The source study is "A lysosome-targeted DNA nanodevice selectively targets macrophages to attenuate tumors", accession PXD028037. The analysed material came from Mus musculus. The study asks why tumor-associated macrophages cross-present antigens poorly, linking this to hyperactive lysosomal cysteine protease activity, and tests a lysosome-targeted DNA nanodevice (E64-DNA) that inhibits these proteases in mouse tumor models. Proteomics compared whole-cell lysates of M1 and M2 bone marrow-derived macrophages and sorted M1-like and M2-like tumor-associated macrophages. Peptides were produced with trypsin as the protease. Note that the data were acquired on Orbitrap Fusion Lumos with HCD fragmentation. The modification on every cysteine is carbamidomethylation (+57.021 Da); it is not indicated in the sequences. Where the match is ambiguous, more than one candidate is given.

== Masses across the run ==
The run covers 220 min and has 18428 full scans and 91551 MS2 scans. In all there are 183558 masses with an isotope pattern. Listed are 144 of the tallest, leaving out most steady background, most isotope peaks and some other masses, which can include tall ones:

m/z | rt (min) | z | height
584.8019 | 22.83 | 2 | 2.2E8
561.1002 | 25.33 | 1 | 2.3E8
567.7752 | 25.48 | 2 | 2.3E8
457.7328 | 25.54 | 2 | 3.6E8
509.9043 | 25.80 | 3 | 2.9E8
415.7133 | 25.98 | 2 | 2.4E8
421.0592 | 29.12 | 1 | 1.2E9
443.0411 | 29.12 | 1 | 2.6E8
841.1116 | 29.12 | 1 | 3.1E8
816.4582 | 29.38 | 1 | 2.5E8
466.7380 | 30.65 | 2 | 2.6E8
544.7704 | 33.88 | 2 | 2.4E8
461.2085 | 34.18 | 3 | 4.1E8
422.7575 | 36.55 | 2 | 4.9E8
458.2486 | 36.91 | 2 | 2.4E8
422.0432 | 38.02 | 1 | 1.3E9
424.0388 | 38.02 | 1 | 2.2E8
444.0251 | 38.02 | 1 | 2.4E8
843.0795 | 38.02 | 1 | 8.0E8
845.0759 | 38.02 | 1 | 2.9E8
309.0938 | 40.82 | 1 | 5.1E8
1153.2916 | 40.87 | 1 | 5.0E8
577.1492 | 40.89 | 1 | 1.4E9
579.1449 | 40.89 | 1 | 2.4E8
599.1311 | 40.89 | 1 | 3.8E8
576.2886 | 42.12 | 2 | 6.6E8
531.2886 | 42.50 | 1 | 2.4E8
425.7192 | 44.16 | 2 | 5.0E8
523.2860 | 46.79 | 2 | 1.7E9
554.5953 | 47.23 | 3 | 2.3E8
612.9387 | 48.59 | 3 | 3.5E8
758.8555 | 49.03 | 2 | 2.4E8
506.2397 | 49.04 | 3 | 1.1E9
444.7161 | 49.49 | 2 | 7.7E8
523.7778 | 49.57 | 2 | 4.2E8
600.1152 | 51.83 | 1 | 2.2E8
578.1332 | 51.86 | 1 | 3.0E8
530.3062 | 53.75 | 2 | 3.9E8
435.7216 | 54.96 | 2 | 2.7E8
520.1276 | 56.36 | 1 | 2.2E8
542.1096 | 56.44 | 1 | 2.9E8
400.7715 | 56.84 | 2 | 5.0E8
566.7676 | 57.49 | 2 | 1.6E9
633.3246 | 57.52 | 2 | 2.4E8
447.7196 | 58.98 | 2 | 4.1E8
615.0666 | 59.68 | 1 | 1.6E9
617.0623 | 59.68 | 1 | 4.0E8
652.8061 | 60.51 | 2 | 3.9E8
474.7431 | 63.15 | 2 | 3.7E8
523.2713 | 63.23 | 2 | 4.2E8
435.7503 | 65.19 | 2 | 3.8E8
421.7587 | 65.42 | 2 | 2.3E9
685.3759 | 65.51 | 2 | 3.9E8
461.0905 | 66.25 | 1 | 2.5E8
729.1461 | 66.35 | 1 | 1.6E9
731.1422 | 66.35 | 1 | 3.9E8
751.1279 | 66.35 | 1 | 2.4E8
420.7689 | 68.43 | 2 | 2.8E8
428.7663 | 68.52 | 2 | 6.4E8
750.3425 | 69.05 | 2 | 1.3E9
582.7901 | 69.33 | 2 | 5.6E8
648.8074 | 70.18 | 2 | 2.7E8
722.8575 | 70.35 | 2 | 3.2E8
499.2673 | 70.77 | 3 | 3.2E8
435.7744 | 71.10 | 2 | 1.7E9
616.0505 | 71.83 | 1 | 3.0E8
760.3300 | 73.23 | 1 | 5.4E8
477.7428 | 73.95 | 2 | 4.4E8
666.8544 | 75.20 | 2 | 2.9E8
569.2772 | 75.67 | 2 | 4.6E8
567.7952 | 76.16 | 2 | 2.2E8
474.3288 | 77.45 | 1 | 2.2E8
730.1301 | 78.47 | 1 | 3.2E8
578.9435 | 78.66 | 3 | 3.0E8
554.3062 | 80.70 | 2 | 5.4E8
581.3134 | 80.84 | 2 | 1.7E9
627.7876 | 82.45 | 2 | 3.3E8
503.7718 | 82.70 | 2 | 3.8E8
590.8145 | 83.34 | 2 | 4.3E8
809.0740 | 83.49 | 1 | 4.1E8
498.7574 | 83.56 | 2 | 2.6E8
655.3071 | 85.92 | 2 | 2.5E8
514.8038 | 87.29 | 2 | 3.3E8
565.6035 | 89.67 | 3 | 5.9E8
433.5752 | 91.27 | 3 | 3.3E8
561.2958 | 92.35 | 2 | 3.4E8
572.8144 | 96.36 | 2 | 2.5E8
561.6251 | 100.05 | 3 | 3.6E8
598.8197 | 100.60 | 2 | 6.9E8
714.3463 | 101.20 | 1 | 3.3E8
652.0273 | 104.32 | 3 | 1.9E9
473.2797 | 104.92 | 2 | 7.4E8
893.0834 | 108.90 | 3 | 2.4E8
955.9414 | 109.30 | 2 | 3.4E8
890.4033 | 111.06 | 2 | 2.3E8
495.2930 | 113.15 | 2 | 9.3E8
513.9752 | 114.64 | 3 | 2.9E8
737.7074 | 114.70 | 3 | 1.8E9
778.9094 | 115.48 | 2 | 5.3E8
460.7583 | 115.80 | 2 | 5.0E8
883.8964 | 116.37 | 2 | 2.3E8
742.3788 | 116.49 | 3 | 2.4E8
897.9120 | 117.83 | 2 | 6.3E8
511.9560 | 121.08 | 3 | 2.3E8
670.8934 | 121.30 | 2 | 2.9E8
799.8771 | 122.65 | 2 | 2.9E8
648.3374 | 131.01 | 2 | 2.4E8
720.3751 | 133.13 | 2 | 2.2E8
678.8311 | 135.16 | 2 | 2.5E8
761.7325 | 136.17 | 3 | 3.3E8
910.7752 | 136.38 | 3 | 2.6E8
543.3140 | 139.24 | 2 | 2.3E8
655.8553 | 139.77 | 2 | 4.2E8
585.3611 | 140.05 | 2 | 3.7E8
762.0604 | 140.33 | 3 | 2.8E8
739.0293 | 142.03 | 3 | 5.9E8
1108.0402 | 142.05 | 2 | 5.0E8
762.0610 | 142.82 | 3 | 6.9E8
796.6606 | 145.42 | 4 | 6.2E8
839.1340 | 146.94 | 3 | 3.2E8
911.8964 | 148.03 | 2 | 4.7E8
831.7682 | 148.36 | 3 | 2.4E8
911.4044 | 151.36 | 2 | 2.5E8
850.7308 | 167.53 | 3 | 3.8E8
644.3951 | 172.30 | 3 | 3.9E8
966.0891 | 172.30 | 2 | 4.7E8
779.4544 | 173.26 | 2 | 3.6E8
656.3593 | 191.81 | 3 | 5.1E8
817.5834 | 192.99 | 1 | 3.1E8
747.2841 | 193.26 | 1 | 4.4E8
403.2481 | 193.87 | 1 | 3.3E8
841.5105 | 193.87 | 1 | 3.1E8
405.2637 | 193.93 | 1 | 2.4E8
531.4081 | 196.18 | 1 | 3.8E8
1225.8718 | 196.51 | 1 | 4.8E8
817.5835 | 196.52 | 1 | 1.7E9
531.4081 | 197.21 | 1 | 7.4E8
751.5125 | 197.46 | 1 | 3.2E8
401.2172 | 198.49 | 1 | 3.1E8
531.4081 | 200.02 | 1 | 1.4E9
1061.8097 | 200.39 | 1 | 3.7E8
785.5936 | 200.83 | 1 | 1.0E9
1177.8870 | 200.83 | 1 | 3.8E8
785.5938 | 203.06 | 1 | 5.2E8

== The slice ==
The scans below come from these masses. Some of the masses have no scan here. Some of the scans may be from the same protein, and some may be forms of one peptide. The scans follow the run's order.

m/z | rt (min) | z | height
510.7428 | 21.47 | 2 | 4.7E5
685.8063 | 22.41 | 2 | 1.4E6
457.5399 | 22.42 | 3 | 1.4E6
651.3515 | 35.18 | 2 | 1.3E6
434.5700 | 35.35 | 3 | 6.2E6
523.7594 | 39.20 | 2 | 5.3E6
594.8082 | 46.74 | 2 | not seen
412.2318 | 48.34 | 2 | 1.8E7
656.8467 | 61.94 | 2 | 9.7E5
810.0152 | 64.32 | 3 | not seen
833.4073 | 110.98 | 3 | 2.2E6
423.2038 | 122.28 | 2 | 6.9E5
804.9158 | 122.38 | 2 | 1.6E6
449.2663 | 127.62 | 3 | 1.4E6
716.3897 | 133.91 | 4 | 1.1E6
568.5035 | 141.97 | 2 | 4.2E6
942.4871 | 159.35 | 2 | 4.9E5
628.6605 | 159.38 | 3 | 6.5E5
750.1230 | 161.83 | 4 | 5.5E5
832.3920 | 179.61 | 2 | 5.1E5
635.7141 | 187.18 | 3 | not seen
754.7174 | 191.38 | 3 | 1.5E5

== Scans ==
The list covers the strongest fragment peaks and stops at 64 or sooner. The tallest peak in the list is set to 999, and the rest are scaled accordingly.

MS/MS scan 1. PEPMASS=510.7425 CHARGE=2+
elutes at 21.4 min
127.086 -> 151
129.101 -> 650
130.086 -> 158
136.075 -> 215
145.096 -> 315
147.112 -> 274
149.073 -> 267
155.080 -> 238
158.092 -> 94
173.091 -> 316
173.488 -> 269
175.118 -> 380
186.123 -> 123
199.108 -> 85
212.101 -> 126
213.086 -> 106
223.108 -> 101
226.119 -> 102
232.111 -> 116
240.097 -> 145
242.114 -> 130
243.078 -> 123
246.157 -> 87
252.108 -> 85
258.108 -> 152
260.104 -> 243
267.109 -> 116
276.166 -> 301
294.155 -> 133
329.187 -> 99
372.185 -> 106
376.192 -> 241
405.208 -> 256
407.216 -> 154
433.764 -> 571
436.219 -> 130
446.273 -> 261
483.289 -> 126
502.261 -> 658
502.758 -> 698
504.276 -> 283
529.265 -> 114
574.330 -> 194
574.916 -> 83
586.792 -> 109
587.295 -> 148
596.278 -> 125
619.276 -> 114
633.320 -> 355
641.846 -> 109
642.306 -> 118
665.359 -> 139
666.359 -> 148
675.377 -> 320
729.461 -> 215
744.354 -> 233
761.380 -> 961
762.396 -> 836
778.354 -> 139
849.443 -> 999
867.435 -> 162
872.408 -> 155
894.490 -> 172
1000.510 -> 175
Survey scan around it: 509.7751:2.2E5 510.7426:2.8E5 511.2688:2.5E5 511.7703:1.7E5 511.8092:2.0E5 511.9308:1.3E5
First choice: MQQEVETR
Probability: 99%
Source protein: Kinesin-like protein KIF16B (Kif16b, B1AVY7)
Assignments:
761.380  y_6
175.118  y_1
633.320  y_5
276.166  y_2
504.276  y_4
405.208  y_3
260.104  b_2
744.354  y_6-17
872.408  y_7-17
436.219  y_7-18^2
243.078  b_2-17
232.111  a_2
372.185  y_6-18^2
158.092  y_1-17

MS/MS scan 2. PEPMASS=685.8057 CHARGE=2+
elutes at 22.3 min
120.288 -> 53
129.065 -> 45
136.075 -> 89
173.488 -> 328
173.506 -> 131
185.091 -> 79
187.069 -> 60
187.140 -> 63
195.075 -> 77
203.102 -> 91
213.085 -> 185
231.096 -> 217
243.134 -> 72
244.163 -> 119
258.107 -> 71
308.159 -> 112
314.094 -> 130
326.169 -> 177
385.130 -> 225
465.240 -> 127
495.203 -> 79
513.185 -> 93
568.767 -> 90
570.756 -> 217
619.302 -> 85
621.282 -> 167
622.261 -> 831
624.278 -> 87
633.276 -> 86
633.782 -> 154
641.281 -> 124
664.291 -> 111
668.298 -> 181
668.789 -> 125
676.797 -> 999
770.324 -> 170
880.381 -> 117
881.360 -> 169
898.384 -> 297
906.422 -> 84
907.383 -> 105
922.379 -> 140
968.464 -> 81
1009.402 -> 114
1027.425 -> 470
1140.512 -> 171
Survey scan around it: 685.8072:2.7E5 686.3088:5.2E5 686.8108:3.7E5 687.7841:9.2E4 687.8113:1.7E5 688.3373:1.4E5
First choice: ETIEQEKQAGES with a sodium ion in place of a proton (+21.982 Da) (unlocalised)
Probability: 90%
Source protein: Thymosin beta-4 (Tmsb4x, P20065)
Assignments:
676.797  precursor-18^2
1027.425  y_9
898.384  y_8
385.130  y_4
570.756  y_10^2
231.096  b_2
213.085  b_2-18
326.169  b_3-18
1140.512  y_10
770.324  y_7
881.360  y_8-17
621.282  y_11^2
314.094  y_3
641.281  y_6
880.381  y_8-18
1009.402  y_9-18
513.185  y_5
203.102  a_2
624.278  b_11-18^2
633.276  b_11^2
968.464  b_8-18
243.134  internal IE
258.107  internal EQ
129.065  internal AG

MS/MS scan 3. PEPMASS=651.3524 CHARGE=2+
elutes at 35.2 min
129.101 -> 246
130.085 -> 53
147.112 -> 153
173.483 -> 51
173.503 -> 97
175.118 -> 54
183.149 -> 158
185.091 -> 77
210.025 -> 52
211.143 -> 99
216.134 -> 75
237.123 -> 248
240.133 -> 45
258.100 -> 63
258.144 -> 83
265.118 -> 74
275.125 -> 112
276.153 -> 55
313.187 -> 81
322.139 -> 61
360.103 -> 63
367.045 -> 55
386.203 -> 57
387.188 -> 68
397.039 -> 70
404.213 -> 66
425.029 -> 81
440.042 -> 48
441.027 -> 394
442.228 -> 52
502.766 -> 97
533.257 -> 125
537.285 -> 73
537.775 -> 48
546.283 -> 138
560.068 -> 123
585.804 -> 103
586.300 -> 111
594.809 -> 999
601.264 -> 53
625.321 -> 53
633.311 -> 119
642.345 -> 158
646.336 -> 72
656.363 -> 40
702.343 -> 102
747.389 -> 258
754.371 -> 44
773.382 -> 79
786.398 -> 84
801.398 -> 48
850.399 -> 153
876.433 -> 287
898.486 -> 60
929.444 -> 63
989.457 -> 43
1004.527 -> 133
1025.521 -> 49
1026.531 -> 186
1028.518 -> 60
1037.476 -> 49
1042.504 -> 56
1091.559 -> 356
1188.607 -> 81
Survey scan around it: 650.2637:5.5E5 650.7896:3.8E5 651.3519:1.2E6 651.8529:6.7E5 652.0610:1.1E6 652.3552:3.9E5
First choice: LPSKETIEQEK
Probability: 99%
Source protein: Thymosin beta-4 (Tmsb4x, P20065)
Assignments:
594.809  y_10^2
1091.559  y_9
876.433  y_7
747.389  y_6
129.101  y_1-18
1026.531  b_9
642.345  precursor-18^2
183.149  a_2
147.112  y_1
546.283  y_9^2
1004.527  y_8
533.257  y_4
586.300  y_10-17^2
585.804  y_10-18^2
211.143  b_2
502.766  y_8^2
258.144  y_2-18
313.187  internal PSK
1188.607  y_10
185.091  internal PS
216.134  internal SK
537.285  y_9-18^2
646.336  y_5
387.188  y_3-17
404.213  y_3
898.486  b_8
386.203  y_3-18
276.153  y_2
130.085  y_1-17
442.228  internal PSKE
537.775  y_9-17^2
656.363  b_6

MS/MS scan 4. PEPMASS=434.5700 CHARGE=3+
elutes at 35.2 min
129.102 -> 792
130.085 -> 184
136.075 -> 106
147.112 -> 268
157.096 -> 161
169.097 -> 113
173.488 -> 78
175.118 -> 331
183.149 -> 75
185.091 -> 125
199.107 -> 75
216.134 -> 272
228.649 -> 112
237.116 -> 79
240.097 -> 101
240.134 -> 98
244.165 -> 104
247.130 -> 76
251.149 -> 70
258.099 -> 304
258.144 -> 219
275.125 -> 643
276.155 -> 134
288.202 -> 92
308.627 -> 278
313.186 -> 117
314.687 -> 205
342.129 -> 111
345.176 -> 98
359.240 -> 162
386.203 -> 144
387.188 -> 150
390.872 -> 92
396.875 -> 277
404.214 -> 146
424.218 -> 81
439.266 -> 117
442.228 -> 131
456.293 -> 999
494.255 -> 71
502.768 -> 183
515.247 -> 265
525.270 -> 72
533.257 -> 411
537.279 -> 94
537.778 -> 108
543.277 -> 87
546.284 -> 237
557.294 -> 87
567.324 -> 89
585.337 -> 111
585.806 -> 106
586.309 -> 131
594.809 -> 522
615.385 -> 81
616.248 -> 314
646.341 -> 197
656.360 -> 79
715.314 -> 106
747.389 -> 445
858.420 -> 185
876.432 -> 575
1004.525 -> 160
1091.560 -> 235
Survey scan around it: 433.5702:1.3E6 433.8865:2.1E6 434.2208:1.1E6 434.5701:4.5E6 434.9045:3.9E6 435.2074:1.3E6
The same neutral mass as scan 3, at another charge and at about the same time. Recurring here: that scan's y_5, y_6, y_7, y_8, y_8^2, y_9, y_9^2 and y_10^2.
First choice: LPSKETIEQEK
Probability: 99%
Source protein: Thymosin beta-4 (Tmsb4x, P20065)
Assignments:
129.102  y_1-18
876.432  y_7
594.809  y_10^2
747.389  y_6
533.257  y_4
396.875  y_10^3
216.134  internal SK
147.112  y_1
515.247  y_4-18
546.284  y_9^2
1091.560  y_9
258.144  y_2-18
646.341  y_5
858.420  y_7-18
130.085  y_1-17
502.768  y_8^2
157.096  internal PS-28
1004.525  y_8
387.188  y_3-17
404.214  y_3
386.203  y_3-18
276.155  y_2
586.309  y_10-18^2 13C
442.228  internal PSKE
185.091  internal PS
313.186  internal PSK
537.778  y_9-18^2 13C
585.806  y_10-18^2
345.176  internal SKE
537.279  y_9-18^2
543.277  internal PSKET
656.360  b_6
183.149  a_2
494.255  y_8-17^2

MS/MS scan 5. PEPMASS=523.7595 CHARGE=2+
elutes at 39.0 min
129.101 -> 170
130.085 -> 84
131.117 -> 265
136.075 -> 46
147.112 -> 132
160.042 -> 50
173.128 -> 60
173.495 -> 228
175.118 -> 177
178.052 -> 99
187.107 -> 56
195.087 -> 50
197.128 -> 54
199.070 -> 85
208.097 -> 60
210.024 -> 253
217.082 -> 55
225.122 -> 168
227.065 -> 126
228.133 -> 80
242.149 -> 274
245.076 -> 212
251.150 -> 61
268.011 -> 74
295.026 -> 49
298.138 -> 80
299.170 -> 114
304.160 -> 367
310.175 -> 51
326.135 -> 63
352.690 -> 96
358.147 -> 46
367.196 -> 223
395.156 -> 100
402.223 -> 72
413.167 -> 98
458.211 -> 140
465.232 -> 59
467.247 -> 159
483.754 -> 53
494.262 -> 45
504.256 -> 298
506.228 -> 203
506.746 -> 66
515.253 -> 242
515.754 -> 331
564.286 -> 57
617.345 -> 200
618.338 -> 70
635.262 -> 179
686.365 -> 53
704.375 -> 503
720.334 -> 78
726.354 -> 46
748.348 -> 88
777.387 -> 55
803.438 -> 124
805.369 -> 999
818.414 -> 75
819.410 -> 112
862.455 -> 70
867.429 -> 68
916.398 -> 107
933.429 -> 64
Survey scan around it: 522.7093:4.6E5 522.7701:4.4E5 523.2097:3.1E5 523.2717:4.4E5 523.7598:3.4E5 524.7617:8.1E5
First choice: LQGLESDER
Probability: 99%
Source protein: Peroxiredoxin-4 (Prdx4, O08807)
Assignments:
805.369  y_7
304.160  y_2
242.149  b_2
515.253  precursor-17^2
506.228  y_4
635.262  y_5
175.118  y_1
225.122  b_2-17
458.211  y_8-18^2
299.170  b_3
916.398  y_8-17
748.348  y_6
933.429  y_8

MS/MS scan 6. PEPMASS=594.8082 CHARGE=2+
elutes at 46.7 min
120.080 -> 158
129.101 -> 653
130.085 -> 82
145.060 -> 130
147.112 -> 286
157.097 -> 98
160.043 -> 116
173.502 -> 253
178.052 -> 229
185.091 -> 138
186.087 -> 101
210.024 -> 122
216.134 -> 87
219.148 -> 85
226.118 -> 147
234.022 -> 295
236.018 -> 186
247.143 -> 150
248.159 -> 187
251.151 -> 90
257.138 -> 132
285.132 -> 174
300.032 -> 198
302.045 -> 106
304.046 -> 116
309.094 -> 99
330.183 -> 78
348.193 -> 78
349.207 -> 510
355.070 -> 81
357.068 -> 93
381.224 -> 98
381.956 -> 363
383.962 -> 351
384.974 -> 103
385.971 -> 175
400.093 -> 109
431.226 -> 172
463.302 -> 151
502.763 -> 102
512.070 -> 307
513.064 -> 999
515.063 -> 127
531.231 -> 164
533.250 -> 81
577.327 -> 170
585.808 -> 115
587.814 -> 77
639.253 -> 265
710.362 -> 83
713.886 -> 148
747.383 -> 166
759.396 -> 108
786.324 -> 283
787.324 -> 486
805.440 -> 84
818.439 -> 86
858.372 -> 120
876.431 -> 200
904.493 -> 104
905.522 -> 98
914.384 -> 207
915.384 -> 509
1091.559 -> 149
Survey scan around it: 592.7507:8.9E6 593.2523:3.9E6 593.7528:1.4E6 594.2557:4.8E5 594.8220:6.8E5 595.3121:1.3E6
Against scan 4, this peptide measures about 113.09 Da lighter. The peaks in common include that scan's y_1, y_4, y_6, y_7, y_8^2 and y_9.
First choice: PSKETIEQEK
Probability: 90%
Source protein: Thymosin beta-4 (Tmsb4x, P20065)
Assignments:
129.101  y_1-18
147.112  y_1
876.431  y_7
747.383  y_6
1091.559  y_9
185.091  b_2
502.763  y_8^2
157.097  a_2
130.085  y_1-17
533.250  y_4

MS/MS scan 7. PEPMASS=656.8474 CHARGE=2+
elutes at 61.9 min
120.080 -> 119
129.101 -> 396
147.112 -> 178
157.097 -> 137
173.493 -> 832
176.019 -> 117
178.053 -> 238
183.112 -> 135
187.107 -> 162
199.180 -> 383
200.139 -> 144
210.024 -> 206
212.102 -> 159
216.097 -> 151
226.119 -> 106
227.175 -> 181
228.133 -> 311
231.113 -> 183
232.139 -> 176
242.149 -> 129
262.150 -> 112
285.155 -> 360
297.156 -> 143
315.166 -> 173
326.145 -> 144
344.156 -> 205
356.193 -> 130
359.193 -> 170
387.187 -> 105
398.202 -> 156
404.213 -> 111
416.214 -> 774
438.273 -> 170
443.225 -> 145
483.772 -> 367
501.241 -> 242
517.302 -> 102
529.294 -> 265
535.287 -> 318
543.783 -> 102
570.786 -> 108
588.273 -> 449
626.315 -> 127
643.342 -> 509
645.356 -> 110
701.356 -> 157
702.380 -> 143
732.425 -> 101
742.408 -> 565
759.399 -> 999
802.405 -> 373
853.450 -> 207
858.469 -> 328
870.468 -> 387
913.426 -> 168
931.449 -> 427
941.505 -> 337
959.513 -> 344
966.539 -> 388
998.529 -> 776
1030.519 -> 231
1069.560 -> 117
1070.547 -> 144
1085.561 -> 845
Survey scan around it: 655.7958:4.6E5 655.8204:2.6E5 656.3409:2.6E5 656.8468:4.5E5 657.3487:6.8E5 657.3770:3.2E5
First choice: AGVSGAQVNLGPDK
Probability: 99%
Source protein: RILP-like protein 2 (Rilpl2, Q99LE1)
Assignments:
1085.561  y_11
998.529  y_10
416.214  y_4
742.408  y_7
643.342  y_6
129.101  y_1-18
870.468  y_8
941.505  y_9
228.133  b_3
529.294  y_5
853.450  y_8-17
344.156  internal SGAQ
147.112  y_1
315.166  b_4
359.193  y_3
398.202  y_4-18
216.097  internal SGA
443.225  b_6
200.139  a_3
297.156  b_4-18
356.193  internal GAQV
626.315  y_6-17
Likely also present: GVQVETISPGDGR (2+), giving b_2 157.097, y_2 232.139, b_3 285.155, y_5 501.241, y_6 588.273, y_7 701.356, y_8 802.405, y_9 931.449, y_10 1030.519

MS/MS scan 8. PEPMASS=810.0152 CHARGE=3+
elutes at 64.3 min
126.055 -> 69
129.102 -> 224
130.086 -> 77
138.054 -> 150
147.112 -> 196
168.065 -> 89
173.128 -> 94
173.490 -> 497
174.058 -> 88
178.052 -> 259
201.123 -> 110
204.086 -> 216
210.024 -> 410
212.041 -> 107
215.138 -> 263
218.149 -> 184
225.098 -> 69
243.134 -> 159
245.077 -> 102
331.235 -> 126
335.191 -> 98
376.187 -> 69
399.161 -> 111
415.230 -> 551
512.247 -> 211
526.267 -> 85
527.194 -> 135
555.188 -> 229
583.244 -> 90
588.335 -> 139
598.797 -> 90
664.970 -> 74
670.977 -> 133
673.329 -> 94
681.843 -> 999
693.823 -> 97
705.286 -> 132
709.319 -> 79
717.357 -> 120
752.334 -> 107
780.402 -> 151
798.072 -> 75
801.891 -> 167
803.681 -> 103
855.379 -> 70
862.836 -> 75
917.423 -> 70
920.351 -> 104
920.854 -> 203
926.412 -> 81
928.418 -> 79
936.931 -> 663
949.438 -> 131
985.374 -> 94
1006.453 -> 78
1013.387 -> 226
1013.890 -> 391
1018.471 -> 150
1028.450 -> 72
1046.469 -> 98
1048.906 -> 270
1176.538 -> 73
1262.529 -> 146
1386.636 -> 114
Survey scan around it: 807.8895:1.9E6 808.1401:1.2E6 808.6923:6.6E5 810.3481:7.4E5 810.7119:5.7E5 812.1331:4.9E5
First choice: [Carbamyl]-MEDHPVREEEDGEEDEGALAK
Probability: 30%
Source protein: RILP-like protein 2 (Rilpl2, Q99LE1), if the peptide is right
Assignments:
936.931  y_17^2
1013.890  b_17^2
129.102  y_1-18
920.854  b_15^2
147.112  y_1
218.149  y_2
1018.471  y_10
1262.529  y_12
588.335  y_6
331.235  y_3
201.123  y_2-17
985.374  b_16^2
928.418  y_17-17^2
130.086  y_1-17

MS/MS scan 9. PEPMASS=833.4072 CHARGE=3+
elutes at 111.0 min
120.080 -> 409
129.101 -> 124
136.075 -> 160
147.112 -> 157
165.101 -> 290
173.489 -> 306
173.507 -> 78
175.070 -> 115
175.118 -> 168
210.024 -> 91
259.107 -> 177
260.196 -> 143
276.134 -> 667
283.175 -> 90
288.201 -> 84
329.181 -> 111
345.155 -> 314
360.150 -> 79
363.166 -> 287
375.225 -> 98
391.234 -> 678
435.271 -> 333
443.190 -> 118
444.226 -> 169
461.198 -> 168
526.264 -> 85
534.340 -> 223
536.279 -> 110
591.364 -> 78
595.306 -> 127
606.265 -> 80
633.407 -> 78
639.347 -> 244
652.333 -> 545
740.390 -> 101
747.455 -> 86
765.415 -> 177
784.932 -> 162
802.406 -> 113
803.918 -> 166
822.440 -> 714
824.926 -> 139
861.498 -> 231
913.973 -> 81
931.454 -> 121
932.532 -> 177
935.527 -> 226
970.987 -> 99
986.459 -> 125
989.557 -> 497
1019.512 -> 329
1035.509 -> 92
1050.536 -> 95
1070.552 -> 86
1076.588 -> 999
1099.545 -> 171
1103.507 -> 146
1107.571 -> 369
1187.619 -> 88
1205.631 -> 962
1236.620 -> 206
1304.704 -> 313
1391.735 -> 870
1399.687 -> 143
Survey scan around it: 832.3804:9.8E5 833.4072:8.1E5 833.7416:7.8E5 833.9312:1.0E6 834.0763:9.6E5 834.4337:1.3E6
First choice: SSGQTPGKENIYEGDLGLGGYDLK
Probability: 99%
Source protein: Sodium/hydrogen exchanger 9 (Slc9a9, Q8BZ00)
Assignments:
822.440  y_8
652.333  y_6
1107.571  y_11
1019.512  y_19^2
639.347  internal PGKENI
935.527  y_9
1236.620  y_12
765.415  y_7
1099.545  b_11
461.198  b_5
136.075  Y immonium
147.112  y_1
1399.687  y_13
260.196  y_2
595.306  y_5
986.459  b_10
129.101  y_1-18
443.190  b_5-18
175.070  b_2
970.987  y_18^2
375.225  y_3
1050.536  y_10
283.175  internal PGK
526.264  internal PGKEN
360.150  b_4

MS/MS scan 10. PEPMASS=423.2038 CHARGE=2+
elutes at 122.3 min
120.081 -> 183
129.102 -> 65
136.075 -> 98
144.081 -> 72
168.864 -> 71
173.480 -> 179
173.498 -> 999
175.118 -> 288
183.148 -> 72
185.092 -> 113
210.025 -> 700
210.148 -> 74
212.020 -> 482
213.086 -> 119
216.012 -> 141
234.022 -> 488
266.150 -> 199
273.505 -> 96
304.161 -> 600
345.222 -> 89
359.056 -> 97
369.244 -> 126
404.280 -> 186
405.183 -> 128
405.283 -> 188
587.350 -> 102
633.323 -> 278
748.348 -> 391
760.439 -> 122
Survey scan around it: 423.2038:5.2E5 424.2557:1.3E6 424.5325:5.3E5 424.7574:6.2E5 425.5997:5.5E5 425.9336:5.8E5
First choice: DPLSEER
Probability: 75%
Source protein: Inositol hexakisphosphate and diphosphoinositol-pentakisphosphate kinase 1 (Ppip5k1, A2ARP1), if the peptide is right
Assignments:
304.161  y_2
175.118  y_1
633.323  y_5
213.086  b_2
185.092  a_2

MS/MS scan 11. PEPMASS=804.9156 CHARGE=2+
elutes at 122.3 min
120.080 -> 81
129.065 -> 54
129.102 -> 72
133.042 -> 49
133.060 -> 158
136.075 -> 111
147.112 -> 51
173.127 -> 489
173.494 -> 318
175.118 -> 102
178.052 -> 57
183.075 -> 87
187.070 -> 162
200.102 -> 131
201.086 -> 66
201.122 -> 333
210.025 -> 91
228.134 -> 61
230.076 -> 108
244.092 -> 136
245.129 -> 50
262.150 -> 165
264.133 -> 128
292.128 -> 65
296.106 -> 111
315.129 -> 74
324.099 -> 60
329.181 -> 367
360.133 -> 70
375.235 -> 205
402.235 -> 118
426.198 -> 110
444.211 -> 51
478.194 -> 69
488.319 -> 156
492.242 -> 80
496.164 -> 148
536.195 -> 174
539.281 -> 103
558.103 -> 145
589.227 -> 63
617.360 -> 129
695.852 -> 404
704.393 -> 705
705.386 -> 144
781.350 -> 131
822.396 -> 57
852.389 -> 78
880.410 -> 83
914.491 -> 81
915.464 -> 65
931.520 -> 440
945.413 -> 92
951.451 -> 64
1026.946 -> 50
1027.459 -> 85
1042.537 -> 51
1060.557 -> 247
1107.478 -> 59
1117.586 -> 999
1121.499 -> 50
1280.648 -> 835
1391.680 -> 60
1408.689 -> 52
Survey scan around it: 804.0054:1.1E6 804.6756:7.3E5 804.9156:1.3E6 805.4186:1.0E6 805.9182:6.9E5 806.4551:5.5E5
First choice: SLQYGEQVSEILSR
Probability: 99%
Source protein: DnaJ heat shock protein family (Hsp40) member C13 (Dnajc13, D4AFX7)
Assignments:
1117.586  y_10
1280.648  y_11
704.393  y_6
173.127  a_2
931.520  y_8
695.852  y_12-18^2
329.181  b_3
201.122  b_2
1060.557  y_9
375.235  y_3
262.150  y_2
187.070  internal GE
488.319  y_4
617.360  y_5
264.133  internal QY-28
402.235  y_7^2
136.075  Y immonium
175.118  y_1
914.491  y_8-17
492.242  b_4
315.129  internal GEQ
478.194  internal QYGE
292.128  internal QY
228.134  internal QV
1391.680  y_12-17
1408.689  y_12
1042.537  y_9-18
245.129  y_2-17
1121.499  b_10

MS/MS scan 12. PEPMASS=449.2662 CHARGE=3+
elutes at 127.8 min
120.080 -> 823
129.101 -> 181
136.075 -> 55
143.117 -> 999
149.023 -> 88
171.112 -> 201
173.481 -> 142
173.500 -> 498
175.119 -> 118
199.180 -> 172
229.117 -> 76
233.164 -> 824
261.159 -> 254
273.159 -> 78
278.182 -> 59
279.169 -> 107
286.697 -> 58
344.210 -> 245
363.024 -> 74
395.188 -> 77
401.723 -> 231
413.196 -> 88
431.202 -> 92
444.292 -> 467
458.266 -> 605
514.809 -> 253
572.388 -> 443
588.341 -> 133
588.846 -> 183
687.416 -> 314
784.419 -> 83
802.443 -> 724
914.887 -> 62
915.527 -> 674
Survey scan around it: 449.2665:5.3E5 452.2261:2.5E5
First choice: GLFIIDDKGVLR
Probability: 99%
Source protein: Peroxiredoxin-4 (Prdx4, O08807)
Assignments:
143.117  a_2
233.164  internal LF-28
120.080  F immonium
802.443  y_7
915.527  y_8
458.266  y_8^2
444.292  y_4
572.388  y_5
687.416  y_6
261.159  internal LF
514.809  y_9^2
344.210  y_6^2
401.723  y_7^2
171.112  b_2
588.846  y_10^2 13C
588.341  y_10^2
175.119  y_1
229.117  internal ID
278.182  y_5-17^2
286.697  y_5^2

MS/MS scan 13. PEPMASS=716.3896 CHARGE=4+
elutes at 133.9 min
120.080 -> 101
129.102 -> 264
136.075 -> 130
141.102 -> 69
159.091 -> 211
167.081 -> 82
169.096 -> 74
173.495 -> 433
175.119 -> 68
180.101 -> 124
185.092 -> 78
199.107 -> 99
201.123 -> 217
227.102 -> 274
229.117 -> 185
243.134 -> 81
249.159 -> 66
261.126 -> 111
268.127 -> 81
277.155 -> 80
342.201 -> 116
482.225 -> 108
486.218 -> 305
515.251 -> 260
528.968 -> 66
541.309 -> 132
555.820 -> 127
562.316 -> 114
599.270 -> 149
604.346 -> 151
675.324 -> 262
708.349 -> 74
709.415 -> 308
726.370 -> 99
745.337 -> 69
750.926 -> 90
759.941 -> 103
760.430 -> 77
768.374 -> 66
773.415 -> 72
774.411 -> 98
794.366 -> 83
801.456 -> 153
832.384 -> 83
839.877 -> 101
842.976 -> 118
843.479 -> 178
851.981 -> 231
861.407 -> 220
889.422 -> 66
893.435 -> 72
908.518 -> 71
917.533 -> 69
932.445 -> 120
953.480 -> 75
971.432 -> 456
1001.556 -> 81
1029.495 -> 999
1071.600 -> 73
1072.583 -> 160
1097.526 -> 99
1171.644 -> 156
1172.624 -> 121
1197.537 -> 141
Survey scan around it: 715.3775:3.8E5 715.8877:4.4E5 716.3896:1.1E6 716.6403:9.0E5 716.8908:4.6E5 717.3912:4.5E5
First choice: YLKPILTHSGPPLTTTLPAWCGPVSR
Probability: 90%
Source protein: Sodium/hydrogen exchanger 9 (Slc9a9, Q8BZ00)
Assignments:
1029.495  y_9
709.415  b_13^2
675.324  y_6
515.251  y_9^2
851.981  b_16-18^2
861.407  y_7
159.091  W immonium
801.456  b_15-18^2
604.346  b_11^2
136.075  Y immonium
555.820  b_10^2
1172.624  y_22-17^2
932.445  y_8
759.941  b_14^2
750.926  b_14-18^2
277.155  b_2
169.096  internal PA
908.518  b_17-18^2
141.102  internal PA-28
917.533  b_17^2
175.119  y_1
249.159  a_2

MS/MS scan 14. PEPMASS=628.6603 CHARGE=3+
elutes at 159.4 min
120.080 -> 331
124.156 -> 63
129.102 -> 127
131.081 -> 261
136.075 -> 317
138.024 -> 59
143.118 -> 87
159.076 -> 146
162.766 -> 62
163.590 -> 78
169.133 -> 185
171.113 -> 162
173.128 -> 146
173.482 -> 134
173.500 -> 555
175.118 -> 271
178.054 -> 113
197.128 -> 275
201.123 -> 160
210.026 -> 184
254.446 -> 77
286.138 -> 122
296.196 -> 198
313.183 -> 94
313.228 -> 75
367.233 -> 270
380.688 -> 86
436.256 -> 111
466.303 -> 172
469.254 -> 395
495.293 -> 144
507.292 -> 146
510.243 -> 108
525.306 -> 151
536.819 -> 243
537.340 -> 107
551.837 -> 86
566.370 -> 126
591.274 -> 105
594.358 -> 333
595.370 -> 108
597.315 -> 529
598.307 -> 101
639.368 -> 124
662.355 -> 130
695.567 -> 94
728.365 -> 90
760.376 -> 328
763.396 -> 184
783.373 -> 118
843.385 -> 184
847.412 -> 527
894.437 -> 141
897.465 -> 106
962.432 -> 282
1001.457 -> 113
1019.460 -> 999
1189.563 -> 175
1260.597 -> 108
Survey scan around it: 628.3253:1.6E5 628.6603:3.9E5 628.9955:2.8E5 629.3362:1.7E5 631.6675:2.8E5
First choice: SAPVVAVAGLGDSYQFFR
Probability: 99%
Source protein: Dipeptidyl peptidase 2 (Dpp7, Q9ET22)
Assignments:
1019.460  y_8
597.315  y_4
847.412  y_6
469.254  y_3
120.080  F immonium
760.376  y_5
136.075  Y immonium
962.432  y_7
197.128  internal PV
175.118  y_1
367.233  internal APVV
131.081  a_2
296.196  internal PVV
169.133  internal PV-28
1189.563  y_10
466.303  internal PVVAV
171.113  internal VA
525.306  b_6
507.292  b_6-18
159.076  b_2
286.138  internal LGD
1001.457  y_8-18
436.256  b_5-18
1260.597  y_11
537.340  internal PVVAVA
143.118  internal VA-28
380.688  y_5^2

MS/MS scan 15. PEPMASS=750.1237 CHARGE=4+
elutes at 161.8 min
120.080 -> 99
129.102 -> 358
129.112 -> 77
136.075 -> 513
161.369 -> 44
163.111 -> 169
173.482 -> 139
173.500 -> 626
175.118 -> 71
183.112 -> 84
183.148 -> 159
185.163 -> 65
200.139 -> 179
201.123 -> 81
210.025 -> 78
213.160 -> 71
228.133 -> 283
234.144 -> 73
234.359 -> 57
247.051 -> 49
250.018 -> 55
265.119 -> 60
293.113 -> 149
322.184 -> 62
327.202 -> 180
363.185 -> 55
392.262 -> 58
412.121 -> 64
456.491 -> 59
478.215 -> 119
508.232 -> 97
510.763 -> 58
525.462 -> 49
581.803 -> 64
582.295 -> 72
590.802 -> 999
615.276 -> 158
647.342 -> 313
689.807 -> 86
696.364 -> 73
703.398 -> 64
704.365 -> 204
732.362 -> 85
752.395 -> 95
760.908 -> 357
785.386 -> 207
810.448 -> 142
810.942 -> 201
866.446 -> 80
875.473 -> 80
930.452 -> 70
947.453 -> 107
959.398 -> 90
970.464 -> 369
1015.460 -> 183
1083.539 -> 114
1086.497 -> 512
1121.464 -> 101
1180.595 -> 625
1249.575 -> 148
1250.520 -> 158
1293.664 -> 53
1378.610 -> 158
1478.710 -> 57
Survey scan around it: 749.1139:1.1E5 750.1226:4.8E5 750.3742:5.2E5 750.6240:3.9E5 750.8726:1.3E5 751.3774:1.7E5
First choice: KPPMMSIDDAYEVLNLPIGQGLHDESK
Probability: 99%
Source protein: DnaJ heat shock protein family (Hsp40) member C13 (Dnajc13, D4AFX7)
Assignments:
590.802  y_11^2
1180.595  y_11
136.075  Y immonium
1086.497  b_10
970.464  y_9
129.102  y_1-18
760.908  y_14^2
647.342  y_12^2
228.133  internal LN
785.386  y_7
704.365  y_13^2
1015.460  b_9
327.202  internal VLN
200.139  internal LN-28
615.276  y_5
1378.610  b_12
293.113  internal YE
1249.575  b_11
810.448  y_15^2
478.215  y_4
1083.539  y_10
508.232  b_9^2
752.395  y_14-17^2
689.807  b_12^2
183.112  internal SI-18
201.123  internal SI
866.446  y_16-17^2
234.144  y_2
582.295  y_11-17^2
213.160  internal VL
185.163  internal VL-28
581.803  y_11-18^2
265.119  internal YE-28
363.185  y_3
1293.664  y_12

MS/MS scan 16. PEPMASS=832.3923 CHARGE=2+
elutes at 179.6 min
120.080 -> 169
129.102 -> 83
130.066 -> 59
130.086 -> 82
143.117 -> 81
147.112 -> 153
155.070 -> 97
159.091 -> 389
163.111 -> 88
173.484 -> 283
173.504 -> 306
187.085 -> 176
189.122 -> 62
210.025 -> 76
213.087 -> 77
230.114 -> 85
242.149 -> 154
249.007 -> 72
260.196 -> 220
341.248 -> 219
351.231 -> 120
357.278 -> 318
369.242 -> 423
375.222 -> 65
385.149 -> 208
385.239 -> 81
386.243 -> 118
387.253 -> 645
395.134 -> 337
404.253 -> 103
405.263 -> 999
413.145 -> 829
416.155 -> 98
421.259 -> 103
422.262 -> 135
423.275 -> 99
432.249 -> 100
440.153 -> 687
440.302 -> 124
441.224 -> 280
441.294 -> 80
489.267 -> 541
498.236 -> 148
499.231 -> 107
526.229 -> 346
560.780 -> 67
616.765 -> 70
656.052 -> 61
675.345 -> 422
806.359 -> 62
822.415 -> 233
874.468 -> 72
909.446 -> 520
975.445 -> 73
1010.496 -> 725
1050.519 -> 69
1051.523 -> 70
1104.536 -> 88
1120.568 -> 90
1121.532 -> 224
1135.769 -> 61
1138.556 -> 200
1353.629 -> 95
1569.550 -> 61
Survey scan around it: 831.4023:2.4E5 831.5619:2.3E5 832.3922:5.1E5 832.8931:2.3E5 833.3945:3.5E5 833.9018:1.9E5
First choice: [Gln->pyro-Glu]-QDWLQTSFWGGDLK
Probability: 99%
Source protein: Dipeptidyl peptidase 2 (Dpp7, Q9ET22)
Assignments:
413.145  b_3
1010.496  y_9
489.267  y_5
909.446  y_8
675.345  y_6
159.091  W immonium
526.229  b_4
395.134  b_3-18
822.415  y_7
1121.532  y_10-17
260.196  y_2
385.149  a_3
1138.556  y_10
120.080  F immonium
242.149  internal LQ
147.112  y_1
498.236  a_4
432.249  y_4
416.155  internal WGGD
230.114  internal QT
129.102  y_1-18
130.086  y_1-17
560.780  y_10-18^2
375.222  y_3

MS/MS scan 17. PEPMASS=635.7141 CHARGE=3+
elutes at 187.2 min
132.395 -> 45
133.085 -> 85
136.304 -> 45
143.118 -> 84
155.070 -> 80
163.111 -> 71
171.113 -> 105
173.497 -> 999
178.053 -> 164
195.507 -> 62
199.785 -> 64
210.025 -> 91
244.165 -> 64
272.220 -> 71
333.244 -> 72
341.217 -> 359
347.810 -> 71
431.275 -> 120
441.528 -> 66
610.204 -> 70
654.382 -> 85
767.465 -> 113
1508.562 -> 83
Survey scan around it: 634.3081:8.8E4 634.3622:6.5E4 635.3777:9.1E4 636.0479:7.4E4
First choice: GLGQVAVTVQALLELAPPK picked at isotope +1
Probability: 90%
Source protein: DISP complex protein LRCH3 (Lrch3, Q8BVU0)
Assignments:
341.217  y_3
767.465  y_7
171.113  b_2
654.382  y_6
143.118  a_2
244.165  y_2

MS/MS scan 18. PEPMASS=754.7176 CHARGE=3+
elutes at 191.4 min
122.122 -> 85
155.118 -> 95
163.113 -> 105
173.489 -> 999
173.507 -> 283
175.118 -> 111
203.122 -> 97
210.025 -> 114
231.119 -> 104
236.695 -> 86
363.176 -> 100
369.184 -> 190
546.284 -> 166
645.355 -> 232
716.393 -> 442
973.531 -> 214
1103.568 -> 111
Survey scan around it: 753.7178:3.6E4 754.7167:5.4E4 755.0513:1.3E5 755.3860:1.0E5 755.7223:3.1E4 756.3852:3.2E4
First choice: VMEMLETLVNEGSLAVEELR
Probability: 90%
Source protein: RILP-like protein 2 (Rilpl2, Q99LE1)
Assignments:
716.393  y_6
645.355  y_5
973.531  y_9
546.284  y_4
175.118  y_1
231.119  b_2
203.122  a_2

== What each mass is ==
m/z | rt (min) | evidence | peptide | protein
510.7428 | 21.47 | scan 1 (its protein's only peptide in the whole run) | MQQEVETR | Kif16b (rests on one peptide)
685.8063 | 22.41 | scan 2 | ETIEQEKQAGES plus a sodium ion in place of a proton (+21.982 Da), site not determined | Tmsb4x
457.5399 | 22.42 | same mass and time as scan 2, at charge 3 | ETIEQEKQAGES plus a sodium ion in place of a proton (+21.982 Da), site not determined | Tmsb4x
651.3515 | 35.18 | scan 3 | LPSKETIEQEK | Tmsb4x
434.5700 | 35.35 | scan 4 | LPSKETIEQEK | Tmsb4x
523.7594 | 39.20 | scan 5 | LQGLESDER | Prdx4
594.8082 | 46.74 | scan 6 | PSKETIEQEK | Tmsb4x
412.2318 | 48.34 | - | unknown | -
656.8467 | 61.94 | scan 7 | AGVSGAQVNLGPDK | Rilpl2
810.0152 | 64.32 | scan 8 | [Carbamyl]-MEDHPVREEEDGEEDEGALAK (only a guess) | Rilpl2, if the peptide is right
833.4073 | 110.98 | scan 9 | SSGQTPGKENIYEGDLGLGGYDLK | Slc9a9
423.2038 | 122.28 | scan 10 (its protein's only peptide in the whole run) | DPLSEER (uncertain) | Ppip5k1, if the peptide is right (rests on one peptide)
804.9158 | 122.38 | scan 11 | SLQYGEQVSEILSR | Dnajc13
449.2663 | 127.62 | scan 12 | GLFIIDDKGVLR | Prdx4
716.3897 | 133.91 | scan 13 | YLKPILTHSGPPLTTTLPAWCGPVSR | Slc9a9
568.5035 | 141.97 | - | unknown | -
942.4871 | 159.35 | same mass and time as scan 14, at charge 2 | SAPVVAVAGLGDSYQFFR | Dpp7
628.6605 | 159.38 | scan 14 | SAPVVAVAGLGDSYQFFR | Dpp7
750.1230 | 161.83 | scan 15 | KPPMMSIDDAYEVLNLPIGQGLHDESK | Dnajc13
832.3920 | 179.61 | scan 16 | [Gln->pyro-Glu]-QDWLQTSFWGGDLK | Dpp7
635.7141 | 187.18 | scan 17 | GLGQVAVTVQALLELAPPK picked at isotope +1 | Lrch3
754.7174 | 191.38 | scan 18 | VMEMLETLVNEGSLAVEELR | Rilpl2

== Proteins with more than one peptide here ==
- Scans 2, 3, 4 and 6: 3 peptides of Thymosin beta-4 (Tmsb4x, P20065). These scans cover residues 35-50 of its 50 residues.
- Scans 5 and 12: 2 peptides of Peroxiredoxin-4 (Prdx4, O08807). These scans cover residues 38-46 and 204-215 of its 274 residues.
- Scans 7 and 18: 2 peptides of RILP-like protein 2 (Rilpl2, Q99LE1). These scans cover residues 61-80 and 96-109 of its 197 residues. Scan 8 may belong here too.
- Scans 9 and 13: 2 peptides of Sodium/hydrogen exchanger 9 (Slc9a9, Q8BZ00). These scans cover residues 535-560 and 610-633 of its 644 residues.
- Scans 11 and 15: 2 peptides of DnaJ heat shock protein family (Hsp40) member C13 (Dnajc13, D4AFX7). These scans cover residues 1298-1324 and 2174-2187 of its 2248 residues.
- Scans 14 and 16: 2 peptides of Dipeptidyl peptidase 2 (Dpp7, Q9ET22). These scans cover residues 196-213 and 402-415 of its 506 residues.